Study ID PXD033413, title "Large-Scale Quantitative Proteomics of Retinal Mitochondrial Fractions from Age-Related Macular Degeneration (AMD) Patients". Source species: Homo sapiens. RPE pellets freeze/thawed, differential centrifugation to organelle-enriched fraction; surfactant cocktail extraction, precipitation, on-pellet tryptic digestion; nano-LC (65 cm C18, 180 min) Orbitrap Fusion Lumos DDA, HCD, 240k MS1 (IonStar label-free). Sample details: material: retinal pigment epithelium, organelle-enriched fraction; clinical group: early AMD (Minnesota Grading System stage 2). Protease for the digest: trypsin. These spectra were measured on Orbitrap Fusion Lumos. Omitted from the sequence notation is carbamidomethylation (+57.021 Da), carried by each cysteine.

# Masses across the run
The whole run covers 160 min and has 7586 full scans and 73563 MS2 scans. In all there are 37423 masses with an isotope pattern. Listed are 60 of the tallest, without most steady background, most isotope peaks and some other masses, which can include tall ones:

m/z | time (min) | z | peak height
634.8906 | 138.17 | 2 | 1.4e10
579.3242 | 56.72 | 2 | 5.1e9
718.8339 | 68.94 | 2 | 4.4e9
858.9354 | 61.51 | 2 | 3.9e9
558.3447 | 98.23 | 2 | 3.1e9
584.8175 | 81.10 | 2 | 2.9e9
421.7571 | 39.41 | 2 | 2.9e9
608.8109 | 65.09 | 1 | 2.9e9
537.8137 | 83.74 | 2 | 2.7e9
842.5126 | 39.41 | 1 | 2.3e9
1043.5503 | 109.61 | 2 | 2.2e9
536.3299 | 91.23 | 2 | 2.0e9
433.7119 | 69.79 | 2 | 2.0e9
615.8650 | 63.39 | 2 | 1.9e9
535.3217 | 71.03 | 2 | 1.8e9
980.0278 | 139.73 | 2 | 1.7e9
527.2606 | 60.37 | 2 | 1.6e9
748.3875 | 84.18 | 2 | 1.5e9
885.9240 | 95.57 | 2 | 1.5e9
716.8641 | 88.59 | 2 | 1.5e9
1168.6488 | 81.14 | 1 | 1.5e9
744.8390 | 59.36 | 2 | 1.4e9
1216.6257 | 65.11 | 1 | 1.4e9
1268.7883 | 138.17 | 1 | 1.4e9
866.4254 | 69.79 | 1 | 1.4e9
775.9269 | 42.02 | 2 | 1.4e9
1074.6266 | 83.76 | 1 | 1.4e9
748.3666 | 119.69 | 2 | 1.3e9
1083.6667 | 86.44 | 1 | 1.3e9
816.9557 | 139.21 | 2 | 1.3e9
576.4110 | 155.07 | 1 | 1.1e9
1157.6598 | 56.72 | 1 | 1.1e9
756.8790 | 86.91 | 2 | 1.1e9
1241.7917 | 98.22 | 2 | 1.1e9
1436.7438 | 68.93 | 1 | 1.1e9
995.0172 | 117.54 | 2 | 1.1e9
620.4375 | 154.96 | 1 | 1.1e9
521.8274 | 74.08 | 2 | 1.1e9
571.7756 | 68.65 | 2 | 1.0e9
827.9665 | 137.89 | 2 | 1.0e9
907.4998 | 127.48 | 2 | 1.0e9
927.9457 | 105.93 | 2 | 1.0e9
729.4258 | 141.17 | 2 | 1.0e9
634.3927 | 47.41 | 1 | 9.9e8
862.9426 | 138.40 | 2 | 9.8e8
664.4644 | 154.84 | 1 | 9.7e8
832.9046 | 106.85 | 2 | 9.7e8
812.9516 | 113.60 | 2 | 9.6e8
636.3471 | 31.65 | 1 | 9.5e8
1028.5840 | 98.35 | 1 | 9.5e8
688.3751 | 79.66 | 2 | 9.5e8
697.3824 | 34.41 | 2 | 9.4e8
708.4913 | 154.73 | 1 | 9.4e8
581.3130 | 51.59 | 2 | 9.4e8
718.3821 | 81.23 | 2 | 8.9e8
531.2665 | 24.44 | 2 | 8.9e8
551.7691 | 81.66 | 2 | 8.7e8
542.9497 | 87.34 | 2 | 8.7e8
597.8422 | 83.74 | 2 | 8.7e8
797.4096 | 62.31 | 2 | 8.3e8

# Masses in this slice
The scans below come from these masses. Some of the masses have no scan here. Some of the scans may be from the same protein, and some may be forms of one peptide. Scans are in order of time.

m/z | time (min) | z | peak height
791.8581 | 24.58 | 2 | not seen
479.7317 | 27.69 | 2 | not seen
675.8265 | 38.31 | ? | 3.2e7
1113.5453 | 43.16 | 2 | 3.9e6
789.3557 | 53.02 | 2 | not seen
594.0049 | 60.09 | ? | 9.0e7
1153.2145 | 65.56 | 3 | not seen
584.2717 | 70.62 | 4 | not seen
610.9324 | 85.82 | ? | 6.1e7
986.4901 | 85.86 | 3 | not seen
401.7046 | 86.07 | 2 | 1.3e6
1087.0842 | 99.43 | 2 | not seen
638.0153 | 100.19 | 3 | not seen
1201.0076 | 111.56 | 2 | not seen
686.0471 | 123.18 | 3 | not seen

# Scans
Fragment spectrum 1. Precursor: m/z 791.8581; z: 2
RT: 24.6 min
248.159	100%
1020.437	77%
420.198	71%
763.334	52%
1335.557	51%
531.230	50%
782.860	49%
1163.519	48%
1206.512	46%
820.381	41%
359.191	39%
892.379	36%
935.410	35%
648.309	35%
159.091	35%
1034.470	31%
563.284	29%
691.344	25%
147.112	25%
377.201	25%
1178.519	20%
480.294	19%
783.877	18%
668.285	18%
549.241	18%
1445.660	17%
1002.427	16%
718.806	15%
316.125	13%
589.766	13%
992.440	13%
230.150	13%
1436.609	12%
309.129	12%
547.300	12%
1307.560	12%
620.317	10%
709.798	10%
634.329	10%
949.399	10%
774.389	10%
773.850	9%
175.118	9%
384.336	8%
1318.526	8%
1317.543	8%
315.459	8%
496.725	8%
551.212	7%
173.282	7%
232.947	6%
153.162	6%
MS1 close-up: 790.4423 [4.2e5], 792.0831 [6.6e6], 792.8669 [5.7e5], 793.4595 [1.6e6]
Rank 1: HD(-18.01)GKEVDEGAWETK - very likely
Assigned peaks: 147.112 -> y1; 159.091 -> imm W; 230.150 -> y2-H2O; 248.159 -> y2; 359.191 -> y3-H2O; 377.201 -> y3; 420.198 -> b4; 531.230 -> b5-H2O; 549.241 -> b5; 563.284 -> y4; 620.317 -> a6; 648.309 -> b6; 668.285 -> b12++; 691.344 -> y6; 709.798 -> b13-H2O++; 718.806 -> b13++; 763.334 -> b7; 782.860 -> precursor-H2O++; 820.381 -> y7; 892.379 -> b8; 935.410 -> y8; 949.399 -> b9; 992.440 -> a10; 1002.427 -> b10-H2O; 1020.437 -> b10; 1034.470 -> y9; 1163.519 -> y10; 1178.519 -> a11; 1206.512 -> b11; 1307.560 -> a12; 1317.543 -> b12-H2O; 1318.526 -> b12-NH3; 1335.557 -> b12; 1436.609 -> b13; 1445.660 -> y13

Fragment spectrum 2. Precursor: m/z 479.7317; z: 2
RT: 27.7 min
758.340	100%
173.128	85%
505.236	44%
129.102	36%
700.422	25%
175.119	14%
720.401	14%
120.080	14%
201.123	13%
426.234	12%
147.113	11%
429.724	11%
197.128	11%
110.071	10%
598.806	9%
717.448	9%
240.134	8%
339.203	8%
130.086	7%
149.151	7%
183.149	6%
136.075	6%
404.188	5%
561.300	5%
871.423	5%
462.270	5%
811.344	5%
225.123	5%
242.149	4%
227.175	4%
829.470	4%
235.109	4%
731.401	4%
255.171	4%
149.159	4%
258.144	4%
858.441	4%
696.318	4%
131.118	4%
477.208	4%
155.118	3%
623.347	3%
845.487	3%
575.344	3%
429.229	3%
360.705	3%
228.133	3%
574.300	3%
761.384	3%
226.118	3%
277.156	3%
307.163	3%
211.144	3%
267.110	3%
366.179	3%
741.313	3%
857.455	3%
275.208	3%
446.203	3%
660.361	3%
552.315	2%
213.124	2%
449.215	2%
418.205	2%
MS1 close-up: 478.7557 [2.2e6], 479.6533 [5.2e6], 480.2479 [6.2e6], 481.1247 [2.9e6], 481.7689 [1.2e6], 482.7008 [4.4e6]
Rank 1: SLD(-18.01)GVTNDR - very likely
Assigned peaks: 173.128 -> a2; 175.119 -> y1; 201.123 -> b2; 240.134 -> GVT-H2O internal; 258.144 -> GVT internal; 404.188 -> y3; 505.236 -> y4; 741.313 -> y7-NH3; 758.340 -> y7; 871.423 -> y8

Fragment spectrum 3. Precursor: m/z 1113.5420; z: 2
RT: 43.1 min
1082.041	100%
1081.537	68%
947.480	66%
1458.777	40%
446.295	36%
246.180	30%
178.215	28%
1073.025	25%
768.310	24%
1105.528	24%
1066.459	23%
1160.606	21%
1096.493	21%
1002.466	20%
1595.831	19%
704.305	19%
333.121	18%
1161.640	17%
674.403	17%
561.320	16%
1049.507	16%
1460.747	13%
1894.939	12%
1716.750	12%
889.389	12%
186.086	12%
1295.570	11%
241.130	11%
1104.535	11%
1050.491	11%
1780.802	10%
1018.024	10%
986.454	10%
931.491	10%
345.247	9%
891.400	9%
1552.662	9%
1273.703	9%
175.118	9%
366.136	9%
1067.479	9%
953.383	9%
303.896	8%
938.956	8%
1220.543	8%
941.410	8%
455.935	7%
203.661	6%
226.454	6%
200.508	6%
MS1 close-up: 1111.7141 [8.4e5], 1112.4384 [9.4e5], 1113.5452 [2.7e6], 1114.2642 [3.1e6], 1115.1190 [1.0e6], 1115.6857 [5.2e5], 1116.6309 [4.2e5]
Rank 1: GAGM(+15.99)P(+15.99)GQHGQITQQELDTVVK - likely
Assigned peaks: 186.086 -> b3; 246.180 -> y2; 333.121 -> b4; 345.247 -> y3; 446.295 -> y4; 561.320 -> y5; 674.403 -> y6; 704.305 -> b8-CH4SO; 768.310 -> b8; 889.389 -> b10-CH4SO; 938.956 -> y17-NH3++; 941.410 -> b18++; 947.480 -> y17++; 953.383 -> b10; 1002.466 -> b11-CH4SO; 1049.507 -> y19++; 1066.459 -> b11; 1081.537 -> precursor-CH4SO++; 1082.041 -> precursor-CH4SO++ iso1; 1104.535 -> precursor-H2O++; 1160.606 -> y10; 1273.703 -> y11; 1295.570 -> b13; 1458.777 -> y13; 1552.662 -> b15; 1595.831 -> y14

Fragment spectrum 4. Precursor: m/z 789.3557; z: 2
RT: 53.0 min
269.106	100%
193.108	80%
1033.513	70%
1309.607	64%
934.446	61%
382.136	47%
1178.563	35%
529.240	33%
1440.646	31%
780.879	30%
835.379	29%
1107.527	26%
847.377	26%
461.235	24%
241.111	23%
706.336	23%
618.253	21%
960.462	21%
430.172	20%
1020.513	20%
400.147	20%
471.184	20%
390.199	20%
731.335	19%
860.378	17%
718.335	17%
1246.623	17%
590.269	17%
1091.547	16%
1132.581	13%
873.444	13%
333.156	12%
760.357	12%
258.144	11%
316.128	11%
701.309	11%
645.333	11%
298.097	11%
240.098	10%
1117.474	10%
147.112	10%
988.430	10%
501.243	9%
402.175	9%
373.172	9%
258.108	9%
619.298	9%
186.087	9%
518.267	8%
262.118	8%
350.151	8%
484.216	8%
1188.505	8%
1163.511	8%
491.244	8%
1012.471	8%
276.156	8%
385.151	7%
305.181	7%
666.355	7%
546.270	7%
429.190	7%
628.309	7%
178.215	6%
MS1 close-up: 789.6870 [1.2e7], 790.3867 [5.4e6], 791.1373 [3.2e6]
Rank 1: HMMAFIEQEANEK - near certain
Assigned peaks: 147.112 -> y1; 186.087 -> AN internal; 240.098 -> EQ-H2O internal; 241.111 -> a2; 258.108 -> EQ internal; 258.144 -> y2-H2O; 269.106 -> b2; 276.156 -> y2; 350.151 -> MAF internal; 373.172 -> y3-NH3; 382.136 -> b3-H2O; 390.199 -> y3; 400.147 -> b3; 461.235 -> y4; 471.184 -> b4; 590.269 -> y5; 618.253 -> b5; 701.309 -> y6-NH3; 718.335 -> y6; 731.335 -> b6; 847.377 -> y7; 860.378 -> b7; 960.462 -> y8; 988.430 -> b8; 1107.527 -> y9; 1117.474 -> b9; 1178.563 -> y10; 1188.505 -> b10; 1309.607 -> y11; 1440.646 -> y12

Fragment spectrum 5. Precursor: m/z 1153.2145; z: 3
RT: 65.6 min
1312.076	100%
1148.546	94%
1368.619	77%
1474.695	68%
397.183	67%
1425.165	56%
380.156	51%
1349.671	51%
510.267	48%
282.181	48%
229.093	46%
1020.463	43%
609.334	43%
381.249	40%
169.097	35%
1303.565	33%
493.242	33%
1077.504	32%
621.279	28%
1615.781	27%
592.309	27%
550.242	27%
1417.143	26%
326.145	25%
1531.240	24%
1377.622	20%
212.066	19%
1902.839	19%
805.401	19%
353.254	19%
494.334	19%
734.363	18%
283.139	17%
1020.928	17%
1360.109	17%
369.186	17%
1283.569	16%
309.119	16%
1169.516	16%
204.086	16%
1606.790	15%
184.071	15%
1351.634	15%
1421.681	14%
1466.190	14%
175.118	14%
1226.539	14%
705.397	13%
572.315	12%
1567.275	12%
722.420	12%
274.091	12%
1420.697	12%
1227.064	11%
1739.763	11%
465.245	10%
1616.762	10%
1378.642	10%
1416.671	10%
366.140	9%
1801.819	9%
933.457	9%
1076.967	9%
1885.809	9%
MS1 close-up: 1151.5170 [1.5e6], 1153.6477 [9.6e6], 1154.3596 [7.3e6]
Rank 1: NNPAIVIIGNNGQIHYD(-18.01)HQNDGASQALASCQR - likely
Assigned peaks: 169.097 -> PA internal; 175.118 -> y1; 212.066 -> b2-NH3; 229.093 -> b2; 282.181 -> PAI internal; 283.139 -> NPA internal; 309.119 -> b3-NH3; 326.145 -> b3; 369.186 -> a4; 380.156 -> b4-NH3; 381.249 -> PAIV internal; 397.183 -> b4; 493.242 -> b5-NH3; 494.334 -> PAIVI internal; 510.267 -> b5; 550.242 -> y4; 592.309 -> b6-NH3; 609.334 -> b6; 621.279 -> y5; 705.397 -> b7-NH3; 722.420 -> b7; 734.363 -> y6; 805.401 -> y7; 933.457 -> y8; 1076.967 -> y19++; 1148.546 -> y11; 1169.516 -> y21++; 1226.539 -> y22++; 1283.569 -> y23++; 1303.565 -> y24-NH3++; 1312.076 -> y24++; 1360.109 -> y25-NH3++; 1368.619 -> y25++; 1377.622 -> y13; 1425.165 -> y26++; 1466.190 -> y27-NH3++; 1474.695 -> y27++; 1531.240 -> y28++; 1606.790 -> y30-NH3++; 1739.763 -> y16; 1885.809 -> y17-NH3; 1902.839 -> y17

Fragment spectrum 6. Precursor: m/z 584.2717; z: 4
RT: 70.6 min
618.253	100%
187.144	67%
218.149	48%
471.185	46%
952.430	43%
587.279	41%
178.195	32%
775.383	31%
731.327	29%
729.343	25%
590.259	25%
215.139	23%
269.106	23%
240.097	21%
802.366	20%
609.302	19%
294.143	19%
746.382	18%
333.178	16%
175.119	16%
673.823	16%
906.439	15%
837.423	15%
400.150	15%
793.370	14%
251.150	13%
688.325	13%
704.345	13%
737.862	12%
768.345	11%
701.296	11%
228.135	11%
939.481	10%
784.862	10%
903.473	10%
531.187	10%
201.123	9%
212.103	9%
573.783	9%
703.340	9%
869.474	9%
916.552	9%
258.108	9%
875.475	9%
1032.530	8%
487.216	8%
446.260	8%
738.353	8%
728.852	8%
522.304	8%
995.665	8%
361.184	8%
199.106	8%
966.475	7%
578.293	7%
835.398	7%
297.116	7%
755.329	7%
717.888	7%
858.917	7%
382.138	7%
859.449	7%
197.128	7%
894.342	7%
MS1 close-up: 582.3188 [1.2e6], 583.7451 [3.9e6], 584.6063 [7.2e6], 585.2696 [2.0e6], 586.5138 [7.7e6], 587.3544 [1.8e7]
Against scan 4, the neutral mass is about 756.36 Da heavier. Shared peaks include scan 4's b2, b3, b4, b5 and b6. Shifted by that mass: that scan's y1 to 903.473 (y8 here), y2 to 1032.530 (y9 here).
Rank 1: HMMAFIEQEANEKAEEIDAK - near certain
Assigned peaks: 201.123 -> y2-NH3; 218.149 -> y2; 240.097 -> EQ-H2O internal; 258.108 -> EQ internal; 269.106 -> b2; 333.178 -> y3; 382.138 -> b3-H2O; 400.150 -> b3; 446.260 -> y4; 471.185 -> b4; 573.783 -> y10++; 590.259 -> a5; 609.302 -> y11++; 618.253 -> b5; 673.823 -> y12++; 703.340 -> a6; 704.345 -> y6; 728.852 -> y13-H2O++; 729.343 -> y13-NH3++; 731.327 -> b6; 737.862 -> y13++; 775.383 -> y7; 793.370 -> y14-H2O++; 802.366 -> y14++; 858.917 -> y15++; 903.473 -> y8; 1032.530 -> y9

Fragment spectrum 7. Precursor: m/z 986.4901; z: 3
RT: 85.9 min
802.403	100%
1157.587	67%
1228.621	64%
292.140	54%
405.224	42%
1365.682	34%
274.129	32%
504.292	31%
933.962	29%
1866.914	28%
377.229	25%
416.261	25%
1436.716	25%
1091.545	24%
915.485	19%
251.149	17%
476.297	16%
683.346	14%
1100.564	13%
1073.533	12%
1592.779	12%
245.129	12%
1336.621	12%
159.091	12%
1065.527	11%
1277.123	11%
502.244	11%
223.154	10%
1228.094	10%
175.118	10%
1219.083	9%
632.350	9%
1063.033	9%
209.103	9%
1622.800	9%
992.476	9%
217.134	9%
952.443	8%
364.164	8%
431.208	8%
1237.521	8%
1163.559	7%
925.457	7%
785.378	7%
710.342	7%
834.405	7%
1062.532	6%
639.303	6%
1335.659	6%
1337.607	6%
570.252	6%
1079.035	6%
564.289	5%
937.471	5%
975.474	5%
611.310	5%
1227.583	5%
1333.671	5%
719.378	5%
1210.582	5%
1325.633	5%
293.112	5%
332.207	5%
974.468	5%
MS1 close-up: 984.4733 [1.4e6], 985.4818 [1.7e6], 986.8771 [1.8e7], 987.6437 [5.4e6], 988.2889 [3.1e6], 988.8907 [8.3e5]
Rank 1: GPHLVQSDGTVPFWAHAGNAIPSSDQIR - near certain
Assigned peaks: 159.091 -> imm W; 175.118 -> y1; 209.103 -> AH internal; 217.134 -> PF-CO internal; 223.154 -> HL-CO internal; 245.129 -> PF internal; 251.149 -> HL internal; 274.129 -> b3-H2O; 292.140 -> b3; 377.229 -> a4; 405.224 -> b4; 416.261 -> y3; 431.208 -> PFW internal; 476.297 -> a5; 502.244 -> PFWA internal; 504.292 -> b5; 632.350 -> b6; 639.303 -> PFWAH internal; 683.346 -> y13++; 710.342 -> y14-NH3++; 719.378 -> b7; 785.378 -> y7-NH3; 802.403 -> y7; 834.405 -> b8; 915.485 -> y8; 925.457 -> y17-NH3++; 933.962 -> y17++; 974.468 -> b10-H2O; 975.474 -> b10-H2O iso1; 992.476 -> b10; 1062.532 -> y20++; 1063.033 -> y20++ iso1; 1073.533 -> b11-H2O; 1091.545 -> b11; 1100.564 -> y10; 1157.587 -> y11; 1163.559 -> y22++; 1219.083 -> y23-NH3++; 1227.583 -> y23++; 1228.094 -> y23++ iso1; 1228.621 -> y12; 1277.123 -> y24++; 1333.671 -> y25++; 1335.659 -> b13; 1365.682 -> y13; 1436.716 -> y14; 1592.779 -> b15; 1622.800 -> y15; 1866.914 -> y17

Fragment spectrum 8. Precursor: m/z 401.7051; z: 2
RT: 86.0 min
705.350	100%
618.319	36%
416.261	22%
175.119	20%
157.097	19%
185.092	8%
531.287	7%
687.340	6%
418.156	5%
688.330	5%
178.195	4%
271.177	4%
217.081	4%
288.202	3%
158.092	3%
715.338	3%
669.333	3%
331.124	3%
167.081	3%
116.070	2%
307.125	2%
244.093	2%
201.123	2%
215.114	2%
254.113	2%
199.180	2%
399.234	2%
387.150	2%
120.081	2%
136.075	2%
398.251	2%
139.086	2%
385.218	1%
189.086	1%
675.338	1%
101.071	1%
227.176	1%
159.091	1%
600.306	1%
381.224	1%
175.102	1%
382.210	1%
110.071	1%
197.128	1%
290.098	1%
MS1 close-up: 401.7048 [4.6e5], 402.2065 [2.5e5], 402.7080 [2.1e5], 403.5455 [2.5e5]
Rank 1: PSSDQIR - near certain
Assigned peaks: 101.071 -> imm Q; 157.097 -> a2; 158.092 -> y1-NH3; 167.081 -> b2-H2O; 175.119 -> y1; 185.092 -> b2; 244.093 -> DQ internal; 254.113 -> b3-H2O; 271.177 -> y2-NH3; 288.202 -> y2; 290.098 -> SSD internal; 331.124 -> SDQ internal; 387.150 -> b4; 398.251 -> y3-H2O; 399.234 -> y3-NH3; 416.261 -> y3; 418.156 -> SSDQ internal; 531.287 -> y4; 600.306 -> y5-H2O; 618.319 -> y5; 687.340 -> y6-H2O; 688.330 -> y6-NH3; 705.350 -> y6

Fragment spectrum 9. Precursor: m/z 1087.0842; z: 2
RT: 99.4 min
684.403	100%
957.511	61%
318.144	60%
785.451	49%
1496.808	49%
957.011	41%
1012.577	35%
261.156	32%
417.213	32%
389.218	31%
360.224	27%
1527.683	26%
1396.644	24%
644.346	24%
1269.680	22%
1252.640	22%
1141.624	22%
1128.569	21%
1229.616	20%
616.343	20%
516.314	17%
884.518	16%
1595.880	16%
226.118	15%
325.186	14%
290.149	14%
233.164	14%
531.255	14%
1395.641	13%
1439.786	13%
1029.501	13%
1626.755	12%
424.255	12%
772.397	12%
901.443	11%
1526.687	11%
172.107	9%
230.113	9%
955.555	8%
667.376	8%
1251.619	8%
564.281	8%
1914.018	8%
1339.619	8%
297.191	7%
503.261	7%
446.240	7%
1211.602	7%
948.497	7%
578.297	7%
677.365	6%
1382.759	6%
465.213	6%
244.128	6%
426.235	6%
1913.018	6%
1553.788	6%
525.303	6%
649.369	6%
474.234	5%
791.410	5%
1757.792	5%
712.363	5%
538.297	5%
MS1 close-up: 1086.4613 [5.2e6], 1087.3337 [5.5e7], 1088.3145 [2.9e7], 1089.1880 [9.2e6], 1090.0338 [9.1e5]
Rank 1: FLPGYVGGIQEGAVTPAGVVNK - near certain
Assigned peaks: 226.118 -> PAG internal; 233.164 -> a2; 244.128 -> y2-NH3; 318.144 -> PGY internal; 325.186 -> PAGV internal; 360.224 -> y3; 417.213 -> PGYV internal; 424.255 -> PAGVV internal; 474.234 -> PGYVG internal; 516.314 -> y5; 531.255 -> PGYVGG internal; 538.297 -> PAGVVN internal; 578.297 -> b5; 649.369 -> a6; 667.376 -> y7-NH3; 677.365 -> b6; 684.403 -> y7; 785.451 -> y8; 791.410 -> b8; 884.518 -> y9; 948.497 -> y20-NH3++; 955.555 -> y10; 957.011 -> y20++; 957.511 -> y20++ iso1; 1012.577 -> y11; 1141.624 -> y12; 1269.680 -> y13; 1382.759 -> y14; 1439.786 -> y15; 1496.808 -> y16; 1595.880 -> y17; 1913.018 -> b20; 1914.018 -> b20 iso1

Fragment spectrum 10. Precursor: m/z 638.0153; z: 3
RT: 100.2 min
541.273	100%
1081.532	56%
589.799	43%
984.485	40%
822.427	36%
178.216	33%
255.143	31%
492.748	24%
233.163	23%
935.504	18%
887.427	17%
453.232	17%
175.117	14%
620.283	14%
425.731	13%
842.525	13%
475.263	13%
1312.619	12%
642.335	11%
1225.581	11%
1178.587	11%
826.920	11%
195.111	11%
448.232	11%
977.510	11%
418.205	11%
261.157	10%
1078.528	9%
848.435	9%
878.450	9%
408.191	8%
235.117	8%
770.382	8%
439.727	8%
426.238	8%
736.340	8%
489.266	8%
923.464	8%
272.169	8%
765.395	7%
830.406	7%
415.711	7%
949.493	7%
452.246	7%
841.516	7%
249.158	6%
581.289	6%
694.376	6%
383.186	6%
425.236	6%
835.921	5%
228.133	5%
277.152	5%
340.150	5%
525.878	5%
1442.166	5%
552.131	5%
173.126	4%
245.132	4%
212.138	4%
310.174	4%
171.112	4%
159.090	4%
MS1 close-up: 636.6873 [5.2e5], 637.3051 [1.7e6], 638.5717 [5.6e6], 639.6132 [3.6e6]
Rank 1: KIPHECLVIGALESAFK - near certain
Assigned peaks: 277.152 -> y2-NH3; 383.186 -> b6++; 439.727 -> b7++; 452.246 -> y4; 489.266 -> b8++; 581.289 -> y5; 694.376 -> y6; 765.395 -> y7; 822.427 -> y8; 826.920 -> y15-H2O++; 835.921 -> y15++; 878.450 -> b7; 935.504 -> y9; 977.510 -> b8

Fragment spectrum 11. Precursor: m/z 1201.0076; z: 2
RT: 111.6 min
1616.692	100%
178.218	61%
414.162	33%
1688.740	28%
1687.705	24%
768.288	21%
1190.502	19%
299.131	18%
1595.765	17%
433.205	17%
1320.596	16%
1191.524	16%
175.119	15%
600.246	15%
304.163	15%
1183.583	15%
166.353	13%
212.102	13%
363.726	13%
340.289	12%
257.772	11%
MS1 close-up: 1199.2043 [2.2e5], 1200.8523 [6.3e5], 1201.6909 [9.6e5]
Rank 1: PNSDWNAPAEEWGNWVDEER - near certain
Assigned peaks: 175.119 -> y1; 212.102 -> b2; 299.131 -> b3; 304.163 -> y2; 414.162 -> b4; 433.205 -> y3; 600.246 -> b5; 768.288 -> b7-NH3; 1190.502 -> y9; 1616.692 -> y13; 1687.705 -> y14

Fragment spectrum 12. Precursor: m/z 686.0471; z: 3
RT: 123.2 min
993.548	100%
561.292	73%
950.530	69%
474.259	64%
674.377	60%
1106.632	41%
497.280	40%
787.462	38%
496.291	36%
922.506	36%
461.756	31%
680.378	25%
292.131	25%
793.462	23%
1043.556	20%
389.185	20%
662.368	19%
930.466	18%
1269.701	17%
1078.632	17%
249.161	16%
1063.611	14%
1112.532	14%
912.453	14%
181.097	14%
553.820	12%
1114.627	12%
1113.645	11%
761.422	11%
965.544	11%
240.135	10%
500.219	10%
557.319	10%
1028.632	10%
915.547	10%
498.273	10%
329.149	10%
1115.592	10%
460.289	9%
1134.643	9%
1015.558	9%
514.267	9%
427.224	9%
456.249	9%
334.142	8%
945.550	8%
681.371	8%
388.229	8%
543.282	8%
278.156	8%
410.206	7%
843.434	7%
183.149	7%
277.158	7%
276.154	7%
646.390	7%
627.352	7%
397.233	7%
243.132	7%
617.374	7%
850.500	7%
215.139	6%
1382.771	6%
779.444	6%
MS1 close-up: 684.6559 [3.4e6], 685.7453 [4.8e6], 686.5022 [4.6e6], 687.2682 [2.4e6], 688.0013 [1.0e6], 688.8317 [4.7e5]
Rank 1: REPIPSLEAIYLLSPTEK - near certain
Assigned peaks: 240.135 -> b4-NH3++; 249.161 -> IY-CO internal; 276.154 -> y2; 277.158 -> IY internal; 388.229 -> b7-H2O++; 397.233 -> b7++; 427.224 -> PSLE internal; 456.249 -> y4-H2O; 461.756 -> b8++; 474.259 -> y4; 496.291 -> b4; 497.280 -> b9++; 543.282 -> y5-H2O; 553.820 -> b10++; 561.292 -> y5; 662.368 -> b6-H2O; 674.377 -> y6; 680.378 -> b6; 787.462 -> y7; 793.462 -> b7; 922.506 -> b8; 950.530 -> y8; 965.544 -> a9; 993.548 -> b9; 1063.611 -> y9; 1078.632 -> a10; 1106.632 -> b10; 1134.643 -> y10; 1269.701 -> b11; 1382.771 -> b12

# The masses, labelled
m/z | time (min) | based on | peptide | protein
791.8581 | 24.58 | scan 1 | HD(-18.01)GKEVDEGAWETK | MTDH
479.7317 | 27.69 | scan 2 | SLD(-18.01)GVTNDR | DHCR7
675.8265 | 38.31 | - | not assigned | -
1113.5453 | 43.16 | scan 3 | GAGM(+15.99)P(+15.99)GQHGQITQQELDTVVK (uncertain) | LMAN1, if the peptide is right
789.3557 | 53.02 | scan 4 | HMMAFIEQEANEK | ATP6V1E1 (or a close relative)
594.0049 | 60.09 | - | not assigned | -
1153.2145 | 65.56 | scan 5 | NNPAIVIIGNNGQIHYD(-18.01)HQNDGASQALASCQR (uncertain) | LMAN1, if the peptide is right
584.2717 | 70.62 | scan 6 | HMMAFIEQEANEKAEEIDAK | ATP6V1E1 (or a close relative)
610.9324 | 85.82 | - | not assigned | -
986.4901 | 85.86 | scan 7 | GPHLVQSDGTVPFWAHAGNAIPSSDQIR | LMAN1
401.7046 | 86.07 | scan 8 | PSSDQIR | LMAN1
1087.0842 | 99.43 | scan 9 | FLPGYVGGIQEGAVTPAGVVNK | DHCR7
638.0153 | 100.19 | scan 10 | KIPHECLVIGALESAFK | PPM1H
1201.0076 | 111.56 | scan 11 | PNSDWNAPAEEWGNWVDEER | MTDH
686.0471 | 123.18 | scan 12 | REPIPSLEAIYLLSPTEK | STXBP2

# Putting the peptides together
- Scans 1 and 11: 2 peptides of Protein LYRIC (MTDH, Q86UE4). These scans cover residues 182-195 and 390-409 of its 582 residues.
- Scans 2 and 9: 2 peptides of 7-dehydrocholesterol reductase (DHCR7, Q9UBM7). These scans cover residues 14-22 and 121-142 of its 475 residues.
- Scans 4 and 6: 2 peptides of V-type proton ATPase subunit E 1 (ATP6V1E1, P36543). These scans cover residues 14-33 of its 226 residues. Each could also come from a close relative.
- Scans 7 and 8: 2 peptides of Protein ERGIC-53 (LMAN1, P49257). These scans cover residues 54-81 of its 510 residues. Scans 3 and 5 may belong here too.